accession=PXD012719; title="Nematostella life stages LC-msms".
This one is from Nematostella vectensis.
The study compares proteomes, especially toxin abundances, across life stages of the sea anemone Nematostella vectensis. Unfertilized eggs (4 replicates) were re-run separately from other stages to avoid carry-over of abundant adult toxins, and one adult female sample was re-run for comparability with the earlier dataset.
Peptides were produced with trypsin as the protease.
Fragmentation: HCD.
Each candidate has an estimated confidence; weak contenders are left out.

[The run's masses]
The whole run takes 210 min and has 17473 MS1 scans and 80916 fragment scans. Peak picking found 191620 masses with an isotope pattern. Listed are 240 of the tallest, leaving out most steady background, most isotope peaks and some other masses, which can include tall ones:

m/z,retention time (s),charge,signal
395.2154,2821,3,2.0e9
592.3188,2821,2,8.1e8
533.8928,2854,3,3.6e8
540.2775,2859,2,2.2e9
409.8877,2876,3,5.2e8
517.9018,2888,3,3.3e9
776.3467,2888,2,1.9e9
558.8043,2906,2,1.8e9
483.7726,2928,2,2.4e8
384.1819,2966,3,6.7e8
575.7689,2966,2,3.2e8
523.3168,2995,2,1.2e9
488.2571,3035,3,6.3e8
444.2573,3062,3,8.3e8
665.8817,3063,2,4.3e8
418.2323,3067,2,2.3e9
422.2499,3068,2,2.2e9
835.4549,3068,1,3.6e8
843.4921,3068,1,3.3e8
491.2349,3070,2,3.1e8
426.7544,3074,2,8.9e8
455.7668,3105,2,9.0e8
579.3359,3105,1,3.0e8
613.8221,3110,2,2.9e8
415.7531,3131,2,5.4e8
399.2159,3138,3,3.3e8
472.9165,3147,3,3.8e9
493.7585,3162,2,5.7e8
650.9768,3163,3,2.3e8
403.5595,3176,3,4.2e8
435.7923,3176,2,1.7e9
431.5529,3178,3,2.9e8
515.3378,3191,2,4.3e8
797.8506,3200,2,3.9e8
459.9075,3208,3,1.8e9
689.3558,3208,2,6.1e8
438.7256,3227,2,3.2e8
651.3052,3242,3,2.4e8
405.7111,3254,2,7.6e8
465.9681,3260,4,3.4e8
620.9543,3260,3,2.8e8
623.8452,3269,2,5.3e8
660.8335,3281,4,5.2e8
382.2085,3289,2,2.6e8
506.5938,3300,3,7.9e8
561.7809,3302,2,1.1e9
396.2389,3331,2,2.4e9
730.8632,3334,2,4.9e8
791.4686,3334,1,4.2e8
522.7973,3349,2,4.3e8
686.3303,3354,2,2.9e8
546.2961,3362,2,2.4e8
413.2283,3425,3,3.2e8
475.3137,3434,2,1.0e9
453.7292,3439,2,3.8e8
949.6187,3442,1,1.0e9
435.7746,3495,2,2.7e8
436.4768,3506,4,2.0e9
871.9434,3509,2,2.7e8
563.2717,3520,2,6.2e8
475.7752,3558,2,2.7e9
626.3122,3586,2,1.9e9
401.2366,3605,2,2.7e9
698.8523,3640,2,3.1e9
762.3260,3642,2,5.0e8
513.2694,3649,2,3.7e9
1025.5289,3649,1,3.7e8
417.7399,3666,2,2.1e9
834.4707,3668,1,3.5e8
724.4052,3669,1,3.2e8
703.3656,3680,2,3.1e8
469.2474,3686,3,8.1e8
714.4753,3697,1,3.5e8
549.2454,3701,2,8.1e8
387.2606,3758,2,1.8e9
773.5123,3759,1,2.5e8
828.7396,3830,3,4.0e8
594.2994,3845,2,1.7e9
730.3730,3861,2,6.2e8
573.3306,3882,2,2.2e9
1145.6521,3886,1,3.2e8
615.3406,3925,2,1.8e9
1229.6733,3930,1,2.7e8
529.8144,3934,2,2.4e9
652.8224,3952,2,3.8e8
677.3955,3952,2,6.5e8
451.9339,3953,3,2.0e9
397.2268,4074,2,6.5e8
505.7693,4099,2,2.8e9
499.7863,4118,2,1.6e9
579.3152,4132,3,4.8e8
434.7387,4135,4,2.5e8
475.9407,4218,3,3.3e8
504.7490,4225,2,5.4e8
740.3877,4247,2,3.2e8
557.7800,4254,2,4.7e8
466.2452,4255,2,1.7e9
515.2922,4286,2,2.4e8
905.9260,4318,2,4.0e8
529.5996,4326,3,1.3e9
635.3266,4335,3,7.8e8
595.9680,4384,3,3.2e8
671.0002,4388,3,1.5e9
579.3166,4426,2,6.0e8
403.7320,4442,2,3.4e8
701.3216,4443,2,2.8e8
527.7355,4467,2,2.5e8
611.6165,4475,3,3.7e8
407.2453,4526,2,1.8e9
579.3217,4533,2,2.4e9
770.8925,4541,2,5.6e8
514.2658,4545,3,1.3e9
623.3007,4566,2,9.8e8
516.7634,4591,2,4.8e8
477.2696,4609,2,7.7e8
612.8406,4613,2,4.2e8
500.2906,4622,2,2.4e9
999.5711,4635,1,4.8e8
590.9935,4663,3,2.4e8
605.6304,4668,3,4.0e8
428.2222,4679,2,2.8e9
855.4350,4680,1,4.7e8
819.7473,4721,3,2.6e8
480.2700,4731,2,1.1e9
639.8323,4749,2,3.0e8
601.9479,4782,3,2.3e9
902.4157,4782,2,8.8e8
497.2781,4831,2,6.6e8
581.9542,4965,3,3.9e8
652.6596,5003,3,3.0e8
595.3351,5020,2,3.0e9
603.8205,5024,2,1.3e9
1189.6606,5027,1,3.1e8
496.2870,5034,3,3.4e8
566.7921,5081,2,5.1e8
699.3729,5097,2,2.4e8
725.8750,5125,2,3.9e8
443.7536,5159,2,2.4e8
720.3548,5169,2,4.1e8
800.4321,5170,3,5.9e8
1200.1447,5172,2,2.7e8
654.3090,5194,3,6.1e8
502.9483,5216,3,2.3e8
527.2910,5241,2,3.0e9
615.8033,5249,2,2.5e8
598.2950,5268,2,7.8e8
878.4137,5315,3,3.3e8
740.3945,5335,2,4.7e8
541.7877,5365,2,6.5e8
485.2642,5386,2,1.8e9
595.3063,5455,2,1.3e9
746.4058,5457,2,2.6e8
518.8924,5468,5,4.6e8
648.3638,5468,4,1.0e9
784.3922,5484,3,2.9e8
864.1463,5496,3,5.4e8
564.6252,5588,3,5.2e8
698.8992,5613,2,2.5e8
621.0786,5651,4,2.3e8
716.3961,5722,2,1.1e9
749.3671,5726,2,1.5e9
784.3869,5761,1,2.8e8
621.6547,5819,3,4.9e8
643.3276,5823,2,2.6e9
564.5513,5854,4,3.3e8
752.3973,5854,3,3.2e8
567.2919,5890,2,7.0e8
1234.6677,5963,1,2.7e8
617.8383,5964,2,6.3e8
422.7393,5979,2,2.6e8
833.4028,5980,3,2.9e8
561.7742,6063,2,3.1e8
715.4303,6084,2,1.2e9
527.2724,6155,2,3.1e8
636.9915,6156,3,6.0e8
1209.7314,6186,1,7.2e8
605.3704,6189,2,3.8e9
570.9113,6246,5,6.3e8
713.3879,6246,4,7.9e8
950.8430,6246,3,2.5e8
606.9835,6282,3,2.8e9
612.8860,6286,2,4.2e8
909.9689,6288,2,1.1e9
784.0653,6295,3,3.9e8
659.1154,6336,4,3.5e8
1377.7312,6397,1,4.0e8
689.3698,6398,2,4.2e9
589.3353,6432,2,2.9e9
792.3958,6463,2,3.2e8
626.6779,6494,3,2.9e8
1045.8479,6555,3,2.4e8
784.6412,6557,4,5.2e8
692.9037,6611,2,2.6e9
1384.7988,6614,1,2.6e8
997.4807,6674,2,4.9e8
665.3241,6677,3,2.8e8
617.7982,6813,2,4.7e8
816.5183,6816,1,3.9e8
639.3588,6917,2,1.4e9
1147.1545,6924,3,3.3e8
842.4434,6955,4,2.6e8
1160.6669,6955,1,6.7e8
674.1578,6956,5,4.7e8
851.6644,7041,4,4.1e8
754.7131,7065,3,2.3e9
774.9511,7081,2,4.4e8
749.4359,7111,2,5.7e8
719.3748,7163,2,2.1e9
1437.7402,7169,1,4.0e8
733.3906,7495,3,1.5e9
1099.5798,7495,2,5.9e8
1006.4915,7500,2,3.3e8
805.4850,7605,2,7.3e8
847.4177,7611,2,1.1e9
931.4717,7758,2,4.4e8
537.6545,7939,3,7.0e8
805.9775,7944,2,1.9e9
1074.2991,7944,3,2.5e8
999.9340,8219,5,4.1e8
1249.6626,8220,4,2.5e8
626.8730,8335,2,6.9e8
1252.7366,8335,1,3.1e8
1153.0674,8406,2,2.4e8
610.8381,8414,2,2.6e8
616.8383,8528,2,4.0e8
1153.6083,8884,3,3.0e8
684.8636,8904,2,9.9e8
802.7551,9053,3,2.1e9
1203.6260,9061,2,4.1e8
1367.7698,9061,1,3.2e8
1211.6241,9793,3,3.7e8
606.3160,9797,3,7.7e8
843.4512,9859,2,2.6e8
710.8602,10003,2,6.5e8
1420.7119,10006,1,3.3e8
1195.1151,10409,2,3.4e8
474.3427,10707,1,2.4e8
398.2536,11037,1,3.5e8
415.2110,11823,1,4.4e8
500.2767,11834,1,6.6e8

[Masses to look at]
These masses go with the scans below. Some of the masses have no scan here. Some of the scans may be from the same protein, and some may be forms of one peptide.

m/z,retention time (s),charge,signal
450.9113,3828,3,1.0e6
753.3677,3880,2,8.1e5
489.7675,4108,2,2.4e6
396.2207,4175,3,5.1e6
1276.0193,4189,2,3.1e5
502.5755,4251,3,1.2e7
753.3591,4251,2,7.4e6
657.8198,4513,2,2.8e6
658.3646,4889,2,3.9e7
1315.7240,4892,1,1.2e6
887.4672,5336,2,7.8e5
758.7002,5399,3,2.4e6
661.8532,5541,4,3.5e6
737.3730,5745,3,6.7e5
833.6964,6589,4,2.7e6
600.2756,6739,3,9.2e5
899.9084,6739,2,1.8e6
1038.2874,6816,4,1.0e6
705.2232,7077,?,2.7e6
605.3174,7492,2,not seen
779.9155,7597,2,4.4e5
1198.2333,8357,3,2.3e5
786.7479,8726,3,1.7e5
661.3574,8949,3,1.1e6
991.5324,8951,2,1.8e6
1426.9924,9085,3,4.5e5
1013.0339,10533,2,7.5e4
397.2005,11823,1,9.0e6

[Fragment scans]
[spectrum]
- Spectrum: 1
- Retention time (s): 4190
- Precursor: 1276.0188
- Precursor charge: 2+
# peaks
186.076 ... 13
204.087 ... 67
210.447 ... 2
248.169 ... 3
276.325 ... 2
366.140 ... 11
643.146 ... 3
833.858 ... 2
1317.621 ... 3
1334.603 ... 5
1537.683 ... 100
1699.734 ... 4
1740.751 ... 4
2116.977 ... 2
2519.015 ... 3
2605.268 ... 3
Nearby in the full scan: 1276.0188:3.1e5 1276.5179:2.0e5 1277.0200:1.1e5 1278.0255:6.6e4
Assignments: none made
Matches: no peptide assigned

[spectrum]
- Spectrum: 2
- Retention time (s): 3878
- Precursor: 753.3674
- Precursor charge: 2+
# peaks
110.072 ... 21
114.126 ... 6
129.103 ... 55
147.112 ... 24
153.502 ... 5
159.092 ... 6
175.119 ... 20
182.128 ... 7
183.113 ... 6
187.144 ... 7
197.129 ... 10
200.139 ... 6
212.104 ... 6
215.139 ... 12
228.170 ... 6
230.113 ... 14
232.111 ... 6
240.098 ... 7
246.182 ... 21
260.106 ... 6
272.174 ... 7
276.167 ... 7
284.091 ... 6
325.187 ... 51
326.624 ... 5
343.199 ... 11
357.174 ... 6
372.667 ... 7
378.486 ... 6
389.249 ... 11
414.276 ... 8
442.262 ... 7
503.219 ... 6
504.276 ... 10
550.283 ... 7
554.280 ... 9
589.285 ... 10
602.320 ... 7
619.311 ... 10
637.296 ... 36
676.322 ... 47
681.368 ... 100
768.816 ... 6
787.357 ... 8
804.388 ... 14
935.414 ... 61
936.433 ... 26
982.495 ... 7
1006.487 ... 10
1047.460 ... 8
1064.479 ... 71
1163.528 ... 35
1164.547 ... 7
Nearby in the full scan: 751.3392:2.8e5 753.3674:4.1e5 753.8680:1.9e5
Assignments:
175.119	y1 +R
276.167	y2 +T
389.249	y3 +I
504.276	y4 +D
619.311	y5 +D
676.322	y6 +G
804.388	y7 +Q
935.414	y8 +M
1064.479	y9 +E
1163.528	y10 +V
215.139	b2 +LT
343.199	b3 +Q
442.262	b4 +V
787.357	y7-NH3
1047.460	y9-NH3
637.296	y11-H2O(2+)
197.129	b2-H2O
325.187	b3-H2O
554.280	b5-NH3
187.144	a2
212.104	internal TQ-H2O
230.113	internal TQ
232.111	internal MQ-CO
260.106	internal MQ
357.174	internal QVE
Matches: {"LTQVEMQGDDITR": "99%"}

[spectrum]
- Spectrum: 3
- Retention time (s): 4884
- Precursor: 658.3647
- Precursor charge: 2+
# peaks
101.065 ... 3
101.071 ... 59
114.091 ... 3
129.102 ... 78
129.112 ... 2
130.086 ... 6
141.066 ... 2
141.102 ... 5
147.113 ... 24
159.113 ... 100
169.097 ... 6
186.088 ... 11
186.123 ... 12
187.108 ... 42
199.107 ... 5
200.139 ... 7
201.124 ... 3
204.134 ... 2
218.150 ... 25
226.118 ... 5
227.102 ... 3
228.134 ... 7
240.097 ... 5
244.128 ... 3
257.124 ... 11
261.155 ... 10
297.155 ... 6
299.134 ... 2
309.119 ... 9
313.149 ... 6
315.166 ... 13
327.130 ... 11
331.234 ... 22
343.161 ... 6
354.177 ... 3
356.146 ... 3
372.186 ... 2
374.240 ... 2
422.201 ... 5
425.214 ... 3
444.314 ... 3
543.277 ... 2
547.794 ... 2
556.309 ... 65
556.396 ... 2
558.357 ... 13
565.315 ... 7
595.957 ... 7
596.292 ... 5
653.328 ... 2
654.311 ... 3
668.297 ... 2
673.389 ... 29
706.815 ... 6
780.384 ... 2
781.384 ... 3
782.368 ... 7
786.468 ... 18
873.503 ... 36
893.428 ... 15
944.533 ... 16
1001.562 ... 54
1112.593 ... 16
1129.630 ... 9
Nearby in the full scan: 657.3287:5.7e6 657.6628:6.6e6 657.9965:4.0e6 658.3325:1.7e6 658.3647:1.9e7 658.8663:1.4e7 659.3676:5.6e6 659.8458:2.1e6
Assignments:
147.113	y1 +K
218.150	y2 +A
331.234	y3 +L
444.314	y4 +I
558.357	y5 +N
673.389	y6 +D
786.468	y7 +L
873.503	y8 +S
944.533	y9 +A
1001.562	y10 +G
1129.630	y11 +Q
565.315	y11(2+)
187.108	b2 +SV
315.166	b3 +Q
372.186	b4 +G
129.102	y1-H2O
130.086	y1-NH3
200.139	y2-H2O
201.124	y2-NH3
1112.593	y11-NH3
556.309	y11-H2O(2+)
169.097	b2-H2O
297.155	b3-H2O
354.177	b4-H2O
425.214	b5-H2O
159.113	a2
186.088	internal QG
228.134	internal VQ
257.124	internal QGA
343.161	internal LDN
101.071	Q immonium
Matches: {"SVQGASLDNILAK": "99%"}

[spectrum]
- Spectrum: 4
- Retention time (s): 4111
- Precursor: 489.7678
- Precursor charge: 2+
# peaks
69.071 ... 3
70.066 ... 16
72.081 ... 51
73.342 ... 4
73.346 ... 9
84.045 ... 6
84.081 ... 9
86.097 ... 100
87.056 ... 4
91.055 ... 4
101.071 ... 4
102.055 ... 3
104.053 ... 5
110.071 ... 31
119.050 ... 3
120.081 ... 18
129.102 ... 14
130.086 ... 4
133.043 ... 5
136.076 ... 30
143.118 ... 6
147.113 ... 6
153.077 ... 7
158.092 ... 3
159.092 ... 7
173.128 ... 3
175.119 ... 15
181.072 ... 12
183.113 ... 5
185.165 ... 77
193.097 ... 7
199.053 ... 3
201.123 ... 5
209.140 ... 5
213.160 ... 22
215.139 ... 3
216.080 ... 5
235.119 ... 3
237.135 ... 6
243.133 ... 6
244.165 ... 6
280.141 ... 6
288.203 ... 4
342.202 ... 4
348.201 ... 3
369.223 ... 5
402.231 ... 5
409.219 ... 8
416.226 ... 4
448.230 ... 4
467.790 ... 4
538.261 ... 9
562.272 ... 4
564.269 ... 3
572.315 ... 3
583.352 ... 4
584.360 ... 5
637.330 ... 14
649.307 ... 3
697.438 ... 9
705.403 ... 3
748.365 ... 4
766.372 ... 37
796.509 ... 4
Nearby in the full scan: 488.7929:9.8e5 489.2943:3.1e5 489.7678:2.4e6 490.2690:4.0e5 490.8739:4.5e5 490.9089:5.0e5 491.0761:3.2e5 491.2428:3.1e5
Assignments:
175.119	y1 +R
409.219	y3 +SF
538.261	y4 +E
637.330	y5 +V
766.372	y6 +E
213.160	b2 +VI
342.202	b3 +E
158.092	y1-NH3
748.365	y6-H2O
185.165	a2
215.139	internal IE-CO
243.133	internal IE
72.081	V immonium
84.045	E-H2O immonium
86.097	L/I immonium
102.055	E immonium
120.081	F immonium
Matches: {"VIEVESFR": "98%"}

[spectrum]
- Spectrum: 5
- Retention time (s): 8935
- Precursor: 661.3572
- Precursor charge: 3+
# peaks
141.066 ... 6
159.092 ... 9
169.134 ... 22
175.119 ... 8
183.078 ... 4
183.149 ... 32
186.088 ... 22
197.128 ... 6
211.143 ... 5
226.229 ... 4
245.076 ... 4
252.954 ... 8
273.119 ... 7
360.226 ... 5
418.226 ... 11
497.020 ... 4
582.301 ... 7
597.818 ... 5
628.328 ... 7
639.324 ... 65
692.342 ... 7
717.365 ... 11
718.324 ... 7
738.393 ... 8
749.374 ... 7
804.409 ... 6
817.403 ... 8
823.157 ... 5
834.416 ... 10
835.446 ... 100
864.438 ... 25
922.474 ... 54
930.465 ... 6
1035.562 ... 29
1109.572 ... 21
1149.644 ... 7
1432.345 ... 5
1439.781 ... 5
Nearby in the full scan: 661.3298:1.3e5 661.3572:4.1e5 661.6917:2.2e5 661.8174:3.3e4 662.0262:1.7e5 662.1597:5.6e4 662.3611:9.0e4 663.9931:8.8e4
Assignments:
175.119	y1 +R
582.301	y4 +PYF
639.324	y5 +G
738.393	y6 +V
835.446	y7 +P
418.226	y7(2+)
922.474	y8 +S
1035.562	y9 +L
186.088	b2 +AN
273.119	b3 +S
834.416	b8
718.324	b7-NH3
169.134	internal PV-CO
197.128	internal PV
360.226	internal LFV
Matches: {"ANSAMLFVILSPVGPYFR": "99%"}

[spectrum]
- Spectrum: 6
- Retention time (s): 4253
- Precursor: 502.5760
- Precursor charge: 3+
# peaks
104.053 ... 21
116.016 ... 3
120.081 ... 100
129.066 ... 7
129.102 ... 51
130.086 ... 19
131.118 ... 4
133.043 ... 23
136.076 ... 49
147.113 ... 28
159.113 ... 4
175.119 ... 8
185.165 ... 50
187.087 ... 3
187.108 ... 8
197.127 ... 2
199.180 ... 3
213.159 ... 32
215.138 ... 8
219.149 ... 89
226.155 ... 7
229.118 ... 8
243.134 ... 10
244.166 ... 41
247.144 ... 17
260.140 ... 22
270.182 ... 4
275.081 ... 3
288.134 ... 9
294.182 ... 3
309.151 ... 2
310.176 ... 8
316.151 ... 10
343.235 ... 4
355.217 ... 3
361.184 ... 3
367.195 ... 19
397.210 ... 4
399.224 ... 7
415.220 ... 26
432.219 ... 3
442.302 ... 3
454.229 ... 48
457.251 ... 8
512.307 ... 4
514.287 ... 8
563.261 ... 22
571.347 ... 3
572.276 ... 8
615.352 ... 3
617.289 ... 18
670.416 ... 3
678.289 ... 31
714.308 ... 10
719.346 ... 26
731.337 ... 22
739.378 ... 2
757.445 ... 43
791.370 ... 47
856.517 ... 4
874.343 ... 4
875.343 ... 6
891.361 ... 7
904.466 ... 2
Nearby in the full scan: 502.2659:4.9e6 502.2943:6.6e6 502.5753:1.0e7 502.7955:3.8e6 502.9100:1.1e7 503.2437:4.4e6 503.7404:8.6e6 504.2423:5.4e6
Assignments:
147.113	y1 +K
310.176	y2 +Y
367.195	y3 +G
454.229	y4 +S
617.289	y5 +Y
309.151	y5(2+)
731.337	y6 +N
891.361	y7 +C(+57.02)
260.140	b2 +MK
615.352	b5 +LEL
129.102	y1-H2O
130.086	y1-NH3
714.308	y6-NH3
874.343	y7-NH3
355.217	b3-H2O
104.053	M immonium
133.043	C(cam) immonium
136.076	Y immonium
Matches: {"MKLELC(+57.02)NYSGYK": "99%"}

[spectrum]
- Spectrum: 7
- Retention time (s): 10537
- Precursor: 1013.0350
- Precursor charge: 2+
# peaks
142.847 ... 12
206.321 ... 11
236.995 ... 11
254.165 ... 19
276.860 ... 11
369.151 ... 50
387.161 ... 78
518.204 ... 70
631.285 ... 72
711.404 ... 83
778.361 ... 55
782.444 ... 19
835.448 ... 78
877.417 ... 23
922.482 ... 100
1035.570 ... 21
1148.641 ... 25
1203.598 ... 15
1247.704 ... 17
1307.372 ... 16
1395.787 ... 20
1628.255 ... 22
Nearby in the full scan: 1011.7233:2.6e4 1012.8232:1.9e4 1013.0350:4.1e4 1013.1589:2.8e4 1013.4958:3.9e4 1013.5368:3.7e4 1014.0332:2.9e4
Assignments:
835.448	y7
922.482	y8 +S
1035.570	y9 +L
1148.641	y10 +I
1247.704	y11 +V
387.161	b4
518.204	b5 +M
631.285	b6 +L
778.361	b7 +F
877.417	b8 +V
369.151	b4-H2O
Matches: {"(+43.01)-ANSAMLFVILSPVGPYFR": "40%"}

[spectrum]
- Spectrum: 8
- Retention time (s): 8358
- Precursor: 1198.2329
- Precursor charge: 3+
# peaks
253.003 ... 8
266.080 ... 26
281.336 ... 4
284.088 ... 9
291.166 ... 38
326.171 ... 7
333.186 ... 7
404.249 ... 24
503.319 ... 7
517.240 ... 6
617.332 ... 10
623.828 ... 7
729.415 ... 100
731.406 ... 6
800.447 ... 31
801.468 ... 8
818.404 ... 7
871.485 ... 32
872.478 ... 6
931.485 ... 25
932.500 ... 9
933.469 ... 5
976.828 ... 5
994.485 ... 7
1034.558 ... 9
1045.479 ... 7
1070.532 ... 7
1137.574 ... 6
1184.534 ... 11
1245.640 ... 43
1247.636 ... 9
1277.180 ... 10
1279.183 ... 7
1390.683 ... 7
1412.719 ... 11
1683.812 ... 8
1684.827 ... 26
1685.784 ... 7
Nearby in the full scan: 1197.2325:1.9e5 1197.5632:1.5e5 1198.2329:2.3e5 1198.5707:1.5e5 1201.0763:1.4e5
Assignments:
291.166	y3 +SGK
404.249	y4 +I
503.319	y5 +V
729.415	y7 +PE
800.447	y8 +A
871.485	y9 +A
1034.558	y10 +Y
1245.640	y12 +PN
617.332	b6
818.404	b8 +SN
931.485	b9 +I
326.171	internal PEV
517.240	internal PNYAA
Matches: {"IADFGLSNIMTDGEFLQTSC(+57.02)GSPNYAAPEVISGK isolated at M+3": "80%"}

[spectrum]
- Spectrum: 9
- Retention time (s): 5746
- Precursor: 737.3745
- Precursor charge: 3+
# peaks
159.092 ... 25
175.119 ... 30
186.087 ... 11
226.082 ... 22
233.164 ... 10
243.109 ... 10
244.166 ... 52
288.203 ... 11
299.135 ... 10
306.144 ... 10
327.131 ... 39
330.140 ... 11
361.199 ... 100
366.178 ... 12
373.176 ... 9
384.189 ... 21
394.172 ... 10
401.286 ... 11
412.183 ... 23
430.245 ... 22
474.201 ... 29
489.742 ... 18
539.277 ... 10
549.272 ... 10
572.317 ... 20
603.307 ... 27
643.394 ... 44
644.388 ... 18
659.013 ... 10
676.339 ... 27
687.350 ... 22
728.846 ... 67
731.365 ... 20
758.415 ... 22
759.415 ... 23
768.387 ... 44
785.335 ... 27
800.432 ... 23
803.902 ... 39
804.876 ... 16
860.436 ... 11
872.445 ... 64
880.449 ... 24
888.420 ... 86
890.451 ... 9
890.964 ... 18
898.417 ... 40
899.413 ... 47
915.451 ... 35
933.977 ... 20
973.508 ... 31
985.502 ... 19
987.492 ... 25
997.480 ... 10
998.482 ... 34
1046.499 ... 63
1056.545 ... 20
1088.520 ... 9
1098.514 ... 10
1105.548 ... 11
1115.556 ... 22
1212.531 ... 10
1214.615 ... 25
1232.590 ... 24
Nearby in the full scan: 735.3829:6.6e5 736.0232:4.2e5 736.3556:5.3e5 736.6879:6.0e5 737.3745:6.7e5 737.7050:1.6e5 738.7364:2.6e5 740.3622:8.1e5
Assignments:
175.119	y1 +R
361.199	y2 +W
676.339	y5 +TVD
888.420	y7 +PD
987.492	y8 +V
1115.556	y9 +Q
1214.615	y10 +V
768.387	y13(2+) +PSH
803.902	y14(2+) +A
860.436	y15(2+) +L
933.977	y16(2+) +F
186.087	b2 +QG
1098.514	y9-NH3
549.272	y9-H2O(2+)
327.131	b4-NH3
474.201	b5-NH3
489.742	b10-H2O(2+)
539.277	b11-H2O(2+)
603.307	b12-H2O(2+)
731.365	p-H2O(3+)
1105.548	p(2+)
306.144	internal SAF
159.092	W immonium
Matches: {"QGSAFLAPSHVQVPDTVDWR": "99%"}

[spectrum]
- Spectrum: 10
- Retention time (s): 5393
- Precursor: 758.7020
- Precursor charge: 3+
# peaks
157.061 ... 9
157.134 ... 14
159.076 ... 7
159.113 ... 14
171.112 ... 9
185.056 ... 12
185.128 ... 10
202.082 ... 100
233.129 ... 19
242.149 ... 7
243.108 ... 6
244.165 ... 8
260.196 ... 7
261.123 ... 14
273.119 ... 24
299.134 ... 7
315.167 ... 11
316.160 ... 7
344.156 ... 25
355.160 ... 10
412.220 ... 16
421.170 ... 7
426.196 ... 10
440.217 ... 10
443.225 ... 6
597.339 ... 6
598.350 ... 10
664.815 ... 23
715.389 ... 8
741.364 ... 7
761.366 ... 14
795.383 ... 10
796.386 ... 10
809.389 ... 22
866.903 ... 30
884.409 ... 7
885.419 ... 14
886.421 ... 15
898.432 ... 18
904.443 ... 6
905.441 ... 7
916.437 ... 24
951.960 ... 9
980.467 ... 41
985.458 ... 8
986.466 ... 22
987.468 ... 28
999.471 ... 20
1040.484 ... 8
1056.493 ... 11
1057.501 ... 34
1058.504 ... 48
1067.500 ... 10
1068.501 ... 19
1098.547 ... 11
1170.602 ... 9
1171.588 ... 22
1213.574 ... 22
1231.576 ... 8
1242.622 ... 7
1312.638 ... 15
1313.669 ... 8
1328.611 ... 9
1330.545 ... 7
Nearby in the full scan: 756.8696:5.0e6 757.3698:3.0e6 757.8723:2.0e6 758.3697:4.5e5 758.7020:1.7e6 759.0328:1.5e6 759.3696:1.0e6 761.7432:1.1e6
Assignments:
260.196	y2 +LK
761.366	y7
898.432	y8 +H
999.471	y9 +T
1098.547	y10 +V
1213.574	y11 +D
1312.638	y12 +V
809.389	y15(2+) +TGF
866.903	y16(2+) +D
916.437	y17(2+) +V
951.960	y18(2+) +A
980.467	y19(2+) +G
202.082	b2 +SN
315.167	b3 +I
443.225	b5 +GA
185.056	b2-NH3
355.160	b4-NH3
426.196	b5-NH3
242.149	internal IGA
421.170	internal DTGF
Matches: {"SNIGAVDTGFVDVTHGDEEALK": "99%"}

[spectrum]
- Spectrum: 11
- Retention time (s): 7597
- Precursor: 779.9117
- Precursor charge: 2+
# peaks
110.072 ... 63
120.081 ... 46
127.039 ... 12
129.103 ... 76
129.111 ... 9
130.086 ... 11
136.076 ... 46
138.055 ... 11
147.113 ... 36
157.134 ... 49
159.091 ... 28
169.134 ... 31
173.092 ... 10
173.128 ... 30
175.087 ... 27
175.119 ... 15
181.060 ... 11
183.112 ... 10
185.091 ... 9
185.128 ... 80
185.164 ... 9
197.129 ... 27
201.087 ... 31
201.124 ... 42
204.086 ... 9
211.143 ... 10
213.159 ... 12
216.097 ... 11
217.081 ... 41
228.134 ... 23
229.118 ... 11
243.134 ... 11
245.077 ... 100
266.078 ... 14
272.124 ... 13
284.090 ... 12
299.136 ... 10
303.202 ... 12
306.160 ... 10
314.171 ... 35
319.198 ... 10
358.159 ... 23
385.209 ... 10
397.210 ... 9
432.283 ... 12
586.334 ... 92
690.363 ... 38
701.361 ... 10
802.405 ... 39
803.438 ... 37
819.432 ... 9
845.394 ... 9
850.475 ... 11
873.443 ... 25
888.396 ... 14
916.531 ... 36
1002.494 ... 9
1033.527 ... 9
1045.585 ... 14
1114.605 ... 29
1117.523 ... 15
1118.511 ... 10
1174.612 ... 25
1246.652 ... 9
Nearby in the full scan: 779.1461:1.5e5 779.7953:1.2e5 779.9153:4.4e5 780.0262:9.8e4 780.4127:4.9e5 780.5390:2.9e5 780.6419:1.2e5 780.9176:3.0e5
Assignments:
147.113	y1 +K
319.198	y3 +TA
432.283	y4 +L
690.363	y6 +EE
803.438	y7 +I
916.531	y8 +L
1045.585	y9 +E
1174.612	y10 +E
185.128	b2 +LA
314.171	b3 +E
385.209	b4 +A
129.103	y1-H2O
130.086	y1-NH3
201.124	y2-NH3
157.134	a2
272.124	internal AEA
Matches: {"LAEAEELIEELTAK": "99%"}

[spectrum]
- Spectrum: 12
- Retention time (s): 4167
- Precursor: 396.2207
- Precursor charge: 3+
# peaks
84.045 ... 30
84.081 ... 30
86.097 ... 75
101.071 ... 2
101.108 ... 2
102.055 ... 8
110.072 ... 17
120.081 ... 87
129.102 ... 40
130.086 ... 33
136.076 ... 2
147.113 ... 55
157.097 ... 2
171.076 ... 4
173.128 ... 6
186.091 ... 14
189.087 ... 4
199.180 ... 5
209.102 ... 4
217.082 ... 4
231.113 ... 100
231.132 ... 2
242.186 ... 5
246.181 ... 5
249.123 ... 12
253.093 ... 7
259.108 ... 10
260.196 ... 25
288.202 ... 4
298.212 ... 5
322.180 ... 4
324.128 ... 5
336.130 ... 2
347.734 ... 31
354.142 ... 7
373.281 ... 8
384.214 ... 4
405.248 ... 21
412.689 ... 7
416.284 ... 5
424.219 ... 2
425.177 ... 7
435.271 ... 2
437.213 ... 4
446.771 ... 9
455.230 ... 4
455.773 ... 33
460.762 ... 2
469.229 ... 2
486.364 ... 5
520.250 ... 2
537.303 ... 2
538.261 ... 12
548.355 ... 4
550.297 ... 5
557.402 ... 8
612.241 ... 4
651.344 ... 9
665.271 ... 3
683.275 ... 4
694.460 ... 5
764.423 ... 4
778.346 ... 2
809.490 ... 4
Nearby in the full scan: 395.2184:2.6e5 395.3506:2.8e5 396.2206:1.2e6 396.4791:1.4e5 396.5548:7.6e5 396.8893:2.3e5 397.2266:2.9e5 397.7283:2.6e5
Assignments:
147.113	y1 +K
260.196	y2 +L
373.281	y3 +I
486.364	y4 +L
557.402	y5 +A
694.460	y6 +H
347.734	y6(2+)
809.490	y7 +D
405.248	y7(2+)
455.773	y8(2+) +T
129.102	y1-H2O
130.086	y1-NH3
242.186	y2-H2O
446.771	y8-H2O(2+)
259.108	b2-H2O
612.241	b5-H2O
683.275	b6-H2O
455.230	b8-H2O(2+)
102.055	a1
249.123	a2
189.087	internal TD-CO
209.102	internal HA
217.082	internal TD
253.093	internal DH
298.212	internal ALI
324.128	internal DHA
336.130	internal TDH-H2O
354.142	internal TDH
425.177	internal TDHA
435.271	internal HALI
437.213	internal DHAL
84.045	E-H2O immonium
84.081	K-NH3 immonium
86.097	L/I immonium
101.108	K immonium
110.072	H immonium
120.081	F immonium
Matches: {"EFTDHALILK": "99%"}

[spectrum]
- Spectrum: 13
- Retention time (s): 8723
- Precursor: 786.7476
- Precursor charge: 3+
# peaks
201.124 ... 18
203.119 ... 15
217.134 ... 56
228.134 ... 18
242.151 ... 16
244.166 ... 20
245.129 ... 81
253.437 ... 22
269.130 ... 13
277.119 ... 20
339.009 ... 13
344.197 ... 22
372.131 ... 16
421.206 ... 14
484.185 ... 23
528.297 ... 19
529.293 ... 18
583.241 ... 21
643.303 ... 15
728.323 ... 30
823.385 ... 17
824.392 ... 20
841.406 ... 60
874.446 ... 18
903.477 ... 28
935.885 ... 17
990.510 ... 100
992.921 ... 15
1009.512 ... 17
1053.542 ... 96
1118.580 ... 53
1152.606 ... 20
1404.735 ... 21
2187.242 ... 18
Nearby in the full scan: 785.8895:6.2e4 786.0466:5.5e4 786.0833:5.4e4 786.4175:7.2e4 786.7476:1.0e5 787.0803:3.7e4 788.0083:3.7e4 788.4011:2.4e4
Assignments: none made
Matches: unidentified

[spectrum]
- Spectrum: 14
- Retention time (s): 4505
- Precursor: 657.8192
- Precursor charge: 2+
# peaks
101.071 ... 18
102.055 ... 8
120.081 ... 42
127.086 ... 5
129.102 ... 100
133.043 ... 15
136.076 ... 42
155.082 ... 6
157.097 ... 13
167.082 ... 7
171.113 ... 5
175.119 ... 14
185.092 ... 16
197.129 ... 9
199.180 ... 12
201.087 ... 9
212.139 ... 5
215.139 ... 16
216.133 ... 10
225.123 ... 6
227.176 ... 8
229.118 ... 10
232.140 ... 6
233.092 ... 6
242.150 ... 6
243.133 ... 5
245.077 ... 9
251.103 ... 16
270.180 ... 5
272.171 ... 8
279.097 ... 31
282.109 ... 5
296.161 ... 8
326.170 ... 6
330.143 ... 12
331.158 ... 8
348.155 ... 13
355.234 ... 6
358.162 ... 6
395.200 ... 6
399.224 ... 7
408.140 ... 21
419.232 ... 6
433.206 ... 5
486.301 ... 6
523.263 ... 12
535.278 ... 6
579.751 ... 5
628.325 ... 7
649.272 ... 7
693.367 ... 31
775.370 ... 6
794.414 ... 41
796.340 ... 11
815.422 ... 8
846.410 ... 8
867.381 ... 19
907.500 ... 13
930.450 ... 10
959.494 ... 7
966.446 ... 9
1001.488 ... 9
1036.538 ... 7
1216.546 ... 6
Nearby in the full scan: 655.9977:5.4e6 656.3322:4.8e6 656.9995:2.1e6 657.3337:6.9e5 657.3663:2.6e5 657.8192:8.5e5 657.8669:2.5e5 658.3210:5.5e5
Assignments:
175.119	y1 +R
232.140	y2 +G
395.200	y3 +Y
523.263	y4 +Q
693.367	y6 +GI
794.414	y7 +T
907.500	y8 +L
1036.538	y9 +E
279.097	b2 +YD
408.140	b3 +E
251.103	a2
358.162	internal DEL
101.071	Q immonium
102.055	E immonium
136.076	Y immonium
Matches: {"YDELTGIQYGR": "99%"}

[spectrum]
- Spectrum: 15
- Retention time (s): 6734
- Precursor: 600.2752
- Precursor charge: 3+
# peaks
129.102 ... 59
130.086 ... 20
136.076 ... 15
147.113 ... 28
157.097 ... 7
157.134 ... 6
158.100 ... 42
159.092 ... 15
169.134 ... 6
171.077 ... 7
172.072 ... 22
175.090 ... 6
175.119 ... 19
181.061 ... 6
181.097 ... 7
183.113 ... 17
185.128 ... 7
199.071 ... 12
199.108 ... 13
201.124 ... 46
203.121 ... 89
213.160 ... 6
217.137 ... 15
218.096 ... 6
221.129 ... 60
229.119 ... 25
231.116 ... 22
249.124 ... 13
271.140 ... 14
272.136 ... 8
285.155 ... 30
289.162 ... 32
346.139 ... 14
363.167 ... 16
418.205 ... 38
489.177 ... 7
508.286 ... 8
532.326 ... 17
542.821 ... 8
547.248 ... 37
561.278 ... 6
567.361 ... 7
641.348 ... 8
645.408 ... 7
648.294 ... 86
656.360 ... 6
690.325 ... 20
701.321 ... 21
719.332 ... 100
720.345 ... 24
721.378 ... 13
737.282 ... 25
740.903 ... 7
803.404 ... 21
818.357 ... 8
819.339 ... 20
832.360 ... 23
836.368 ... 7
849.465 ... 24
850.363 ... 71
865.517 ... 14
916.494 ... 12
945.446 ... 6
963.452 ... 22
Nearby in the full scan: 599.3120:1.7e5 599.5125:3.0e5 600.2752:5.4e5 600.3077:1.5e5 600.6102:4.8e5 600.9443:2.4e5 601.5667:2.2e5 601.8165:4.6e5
Assignments:
175.119	y1 +R
289.162	y2 +N
418.205	y3 +E
547.248	y4 +E
648.294	y5 +T
719.332	y6 +A
850.363	y7 +M
963.452	y8 +L
249.124	b2 +TF
363.167	b3 +N
836.368	b7
272.136	y2-NH3
701.321	y6-H2O
832.360	y7-H2O
945.446	y8-H2O
231.116	b2-H2O
346.139	b3-NH3
818.357	b7-H2O
819.339	b7-NH3
221.129	a2
213.160	internal VL
489.177	internal NMQD
Matches: {"TFNMQDVLMATEENR": "99%"}

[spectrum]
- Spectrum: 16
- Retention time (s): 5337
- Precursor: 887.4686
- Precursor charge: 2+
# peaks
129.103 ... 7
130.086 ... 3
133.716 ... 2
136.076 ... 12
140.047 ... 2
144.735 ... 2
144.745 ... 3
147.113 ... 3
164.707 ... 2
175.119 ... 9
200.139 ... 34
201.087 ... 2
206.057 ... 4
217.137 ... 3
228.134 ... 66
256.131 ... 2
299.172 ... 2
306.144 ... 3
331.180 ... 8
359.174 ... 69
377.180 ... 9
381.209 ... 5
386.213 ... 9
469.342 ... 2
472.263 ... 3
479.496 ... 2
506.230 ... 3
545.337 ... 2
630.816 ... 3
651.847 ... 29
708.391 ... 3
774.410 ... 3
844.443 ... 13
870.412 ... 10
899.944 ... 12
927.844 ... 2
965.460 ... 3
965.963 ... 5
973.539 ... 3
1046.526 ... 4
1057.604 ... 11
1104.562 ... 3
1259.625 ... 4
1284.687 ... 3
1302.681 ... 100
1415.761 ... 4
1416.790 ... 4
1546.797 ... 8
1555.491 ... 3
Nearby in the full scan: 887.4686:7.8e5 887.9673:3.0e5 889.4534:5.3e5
Assignments:
175.119	y1 +R
973.539	y8
1104.562	y9 +M
1302.681	y11 +PT
651.847	y11(2+)
1415.761	y12 +I
708.391	y12(2+)
1546.797	y13 +M
228.134	b2 +NI
359.174	b3 +M
472.263	b4 +I
1284.687	y11-H2O
200.139	a2
331.180	a3
Matches: {"NIMIPTMENLNVTKR": "90%"}

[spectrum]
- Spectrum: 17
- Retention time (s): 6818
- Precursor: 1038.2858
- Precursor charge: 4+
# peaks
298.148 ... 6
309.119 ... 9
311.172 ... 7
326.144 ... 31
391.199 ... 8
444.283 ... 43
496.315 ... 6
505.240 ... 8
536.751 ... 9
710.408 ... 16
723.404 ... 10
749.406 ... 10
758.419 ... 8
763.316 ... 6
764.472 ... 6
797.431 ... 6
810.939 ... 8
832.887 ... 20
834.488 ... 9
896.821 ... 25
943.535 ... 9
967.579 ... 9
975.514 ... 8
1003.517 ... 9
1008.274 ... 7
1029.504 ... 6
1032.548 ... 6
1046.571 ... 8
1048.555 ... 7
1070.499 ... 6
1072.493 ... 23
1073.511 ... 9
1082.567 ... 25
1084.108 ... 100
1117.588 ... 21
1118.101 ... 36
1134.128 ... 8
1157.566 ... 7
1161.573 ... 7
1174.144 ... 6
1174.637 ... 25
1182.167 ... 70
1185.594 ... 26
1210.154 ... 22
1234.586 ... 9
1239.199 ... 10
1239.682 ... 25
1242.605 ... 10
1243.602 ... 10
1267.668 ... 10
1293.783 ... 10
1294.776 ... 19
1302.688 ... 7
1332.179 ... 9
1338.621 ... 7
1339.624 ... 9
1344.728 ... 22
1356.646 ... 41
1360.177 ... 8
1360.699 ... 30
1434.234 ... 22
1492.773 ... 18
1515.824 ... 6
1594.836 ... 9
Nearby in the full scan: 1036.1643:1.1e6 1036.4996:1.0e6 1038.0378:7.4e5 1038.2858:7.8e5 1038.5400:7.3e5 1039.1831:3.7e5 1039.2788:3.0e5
Assignments: none made
Matches: unassigned

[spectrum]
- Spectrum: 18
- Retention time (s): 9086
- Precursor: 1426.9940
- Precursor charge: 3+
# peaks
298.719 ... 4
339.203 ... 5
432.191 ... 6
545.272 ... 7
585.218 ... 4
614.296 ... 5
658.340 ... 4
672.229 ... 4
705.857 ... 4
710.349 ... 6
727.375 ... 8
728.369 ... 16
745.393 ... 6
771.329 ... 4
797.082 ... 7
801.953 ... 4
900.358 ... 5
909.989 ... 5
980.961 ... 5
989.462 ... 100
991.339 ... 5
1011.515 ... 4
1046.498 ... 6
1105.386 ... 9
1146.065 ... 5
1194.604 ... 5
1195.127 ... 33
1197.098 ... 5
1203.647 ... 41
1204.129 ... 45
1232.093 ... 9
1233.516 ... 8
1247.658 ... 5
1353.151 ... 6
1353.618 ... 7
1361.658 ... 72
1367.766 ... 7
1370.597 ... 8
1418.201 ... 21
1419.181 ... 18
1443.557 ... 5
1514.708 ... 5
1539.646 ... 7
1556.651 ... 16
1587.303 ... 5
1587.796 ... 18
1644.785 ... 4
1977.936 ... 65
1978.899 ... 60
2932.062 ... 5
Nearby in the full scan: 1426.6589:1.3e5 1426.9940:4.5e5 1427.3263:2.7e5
Assignments:
771.329	y6
900.358	y7 +E
1233.516	y10 +YGL
1370.597	y11 +H
1977.936	y18
989.462	y18(2+)
1146.065	y21(2+) +LSL
1361.658	y25(2+)
1418.201	y26(2+) +I
1587.303	y29(2+) +PQI
991.339	b8
1105.386	b9 +N
1443.557	b12 +PQI
1556.651	b13 +I
980.961	y18-NH3(2+)
1353.151	y25-NH3(2+)
672.229	b6-H2O
1539.646	b13-NH3
1514.708	b28-NH3(2+)
339.203	internal PQI
432.191	internal PYGN
545.272	internal PYGNL
1587.796	y29(2+)+i
Matches: {"WSDEDGWDNPQIIPYGNLSLPPAASALHYGLEC(+57.02)FEGMK isolated at M+1": "90%"}

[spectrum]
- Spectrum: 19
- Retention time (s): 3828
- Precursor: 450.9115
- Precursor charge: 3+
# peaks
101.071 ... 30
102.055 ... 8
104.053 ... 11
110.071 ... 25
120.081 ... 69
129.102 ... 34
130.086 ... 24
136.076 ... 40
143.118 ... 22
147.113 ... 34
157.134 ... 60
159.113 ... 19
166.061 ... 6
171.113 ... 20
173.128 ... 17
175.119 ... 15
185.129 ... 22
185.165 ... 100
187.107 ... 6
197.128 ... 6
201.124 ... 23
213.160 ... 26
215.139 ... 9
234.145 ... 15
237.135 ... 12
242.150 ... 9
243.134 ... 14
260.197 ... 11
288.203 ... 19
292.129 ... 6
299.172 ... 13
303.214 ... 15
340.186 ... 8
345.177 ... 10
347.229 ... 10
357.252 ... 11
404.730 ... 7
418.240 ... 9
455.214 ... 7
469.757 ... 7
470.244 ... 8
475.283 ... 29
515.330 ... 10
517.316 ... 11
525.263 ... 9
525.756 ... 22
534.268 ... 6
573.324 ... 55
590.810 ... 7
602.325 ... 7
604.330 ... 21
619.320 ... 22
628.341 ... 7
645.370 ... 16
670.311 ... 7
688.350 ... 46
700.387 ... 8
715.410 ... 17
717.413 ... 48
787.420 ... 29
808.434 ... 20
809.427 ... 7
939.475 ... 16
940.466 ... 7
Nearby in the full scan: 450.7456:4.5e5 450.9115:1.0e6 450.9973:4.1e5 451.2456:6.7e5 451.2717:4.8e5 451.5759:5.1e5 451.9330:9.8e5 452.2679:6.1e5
Assignments:
147.113	y1 +K
303.214	y2 +R
418.240	y3 +D
517.316	y4 +V
645.370	y5 +Q
808.434	y6 +Y
939.475	y7 +M
470.244	y7(2+)
534.268	y8(2+) +Q
590.810	y9(2+) +L
619.320	y10(2+) +G
171.113	b2 +IG
129.102	y1-H2O
130.086	y1-NH3
628.341	y5-NH3
525.263	y8-H2O(2+)
525.756	y8-NH3(2+)
688.350	b6-H2O
143.118	a2
299.172	internal GLQ
101.071	Q immonium
104.053	M immonium
136.076	Y immonium
Matches: {"IGLQMYQVDRK": "99%"}

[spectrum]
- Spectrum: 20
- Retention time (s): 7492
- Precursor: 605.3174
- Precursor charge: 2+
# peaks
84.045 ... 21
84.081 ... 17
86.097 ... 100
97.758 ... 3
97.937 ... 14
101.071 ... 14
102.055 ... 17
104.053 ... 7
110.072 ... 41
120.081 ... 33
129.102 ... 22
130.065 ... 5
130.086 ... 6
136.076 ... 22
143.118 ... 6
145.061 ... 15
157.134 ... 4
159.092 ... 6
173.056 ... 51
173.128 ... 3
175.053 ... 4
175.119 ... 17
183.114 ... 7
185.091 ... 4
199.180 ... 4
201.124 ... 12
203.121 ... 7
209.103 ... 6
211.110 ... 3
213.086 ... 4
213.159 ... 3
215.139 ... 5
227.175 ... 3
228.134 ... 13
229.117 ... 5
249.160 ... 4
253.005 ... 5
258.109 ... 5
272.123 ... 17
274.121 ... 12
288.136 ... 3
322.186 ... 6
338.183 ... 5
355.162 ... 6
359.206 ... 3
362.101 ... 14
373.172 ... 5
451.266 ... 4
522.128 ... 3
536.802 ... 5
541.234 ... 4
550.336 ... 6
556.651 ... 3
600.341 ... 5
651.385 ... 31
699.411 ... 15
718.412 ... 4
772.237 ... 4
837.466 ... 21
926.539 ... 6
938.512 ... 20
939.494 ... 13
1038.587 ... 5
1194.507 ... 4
Assignments:
175.119	y1 +R
338.183	y2 +Y
451.266	y3 +L
550.336	y4 +V
651.385	y5 +T
837.466	y6 +W
938.512	y7 +T
173.056	b1 +(+43.01)-E
272.123	b2 +V
373.172	b3 +T
355.162	b3-H2O
541.234	b4-H2O
145.061	a1
173.128	internal VT-CO
183.114	internal VT-H2O
201.124	internal VT
213.159	internal VL
288.136	internal TW
84.045	E-H2O immonium
86.097	L/I immonium
102.055	E immonium
136.076	Y immonium
159.092	W immonium
Matches: {"(+43.01)-EVTWTVLYR": "90%"}

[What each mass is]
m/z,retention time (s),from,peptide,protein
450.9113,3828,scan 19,IGLQMYQVDRK,non-specific serine/threonine protein kinase (A7SJE6)
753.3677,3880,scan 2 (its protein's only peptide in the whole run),LTQVEMQGDDITR,Uncharacterized protein (A7SJC7) (rests on one peptide)
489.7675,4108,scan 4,VIEVESFR,DUF3456 domain-containing protein (A7RY51)
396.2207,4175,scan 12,EFTDHALILK,v1g246094
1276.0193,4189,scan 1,unknown,-
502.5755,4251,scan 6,MKLELC(+57.02)NYSGYK,Large ribosomal subunit protein eL24 (A7SUQ5)
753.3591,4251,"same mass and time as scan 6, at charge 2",MKLELC(+57.02)NYSGYK,Large ribosomal subunit protein eL24 (A7SUQ5)
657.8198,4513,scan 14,YDELTGIQYGR,v1g246094
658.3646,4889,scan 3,SVQGASLDNILAK,Large ribosomal subunit protein eL24 (A7SUQ5)
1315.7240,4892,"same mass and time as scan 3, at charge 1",SVQGASLDNILAK,Large ribosomal subunit protein eL24 (A7SUQ5)
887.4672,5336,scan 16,NIMIPTMENLNVTKR,v1g246094
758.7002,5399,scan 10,SNIGAVDTGFVDVTHGDEEALK,Cathepsin L (A7SHX1)
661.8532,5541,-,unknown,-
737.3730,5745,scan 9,QGSAFLAPSHVQVPDTVDWR,Cathepsin L (A7SHX1)
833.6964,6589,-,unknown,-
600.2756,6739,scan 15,TFNMQDVLMATEENR,v1g246094
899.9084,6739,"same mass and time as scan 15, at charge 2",TFNMQDVLMATEENR,v1g246094
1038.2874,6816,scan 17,unknown,-
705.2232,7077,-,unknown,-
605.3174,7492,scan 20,(+43.01)-EVTWTVLYR,Large ribosomal subunit protein eL24 (A7SUQ5)
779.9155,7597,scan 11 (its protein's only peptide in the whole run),LAEAEELIEELTAK,Rab GTPase-activating protein 1 (A7SQA7) (rests on one peptide)
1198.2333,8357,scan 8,IADFGLSNIMTDGEFLQTSC(+57.02)GSPNYAAPEVISGK isolated at M+3 (uncertain),"non-specific serine/threonine protein kinase (A7SJE6), if the peptide is right"
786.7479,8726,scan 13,unknown,-
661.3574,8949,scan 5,ANSAMLFVILSPVGPYFR,v1g246094
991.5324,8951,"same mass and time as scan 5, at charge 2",ANSAMLFVILSPVGPYFR,v1g246094
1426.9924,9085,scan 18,WSDEDGWDNPQIIPYGNLSLPPAASALHYGLEC(+57.02)FEGMK isolated at M+1,v1g246094
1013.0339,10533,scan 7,(+43.01)-ANSAMLFVILSPVGPYFR (only a guess),"v1g246094, if the peptide is right"
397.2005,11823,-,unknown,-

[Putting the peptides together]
- Scans 3, 6 and 20: 3 peptides of Large ribosomal subunit protein eL24 (NEMVEDRAFT_v1g247521, A7SUQ5). These scans cover residues 1-12, 48-56 and 81-93 of its 154 residues.
- Scans 5, 12, 14, 15, 16 and 18: 6 peptides of Branched-chain-amino-acid aminotransferase (v1g246094, A7SLW1). These scans cover residues 70-117, 196-213, 328-342, 367-381 and 383-393 of its 405 residues. Scan 7 may belong here too.
- Scans 9 and 10: 2 peptides of Cathepsin L (NEMVEDRAFT_v1g190019, A7SHX1). These scans cover residues 102-121 and 216-237 of its 330 residues.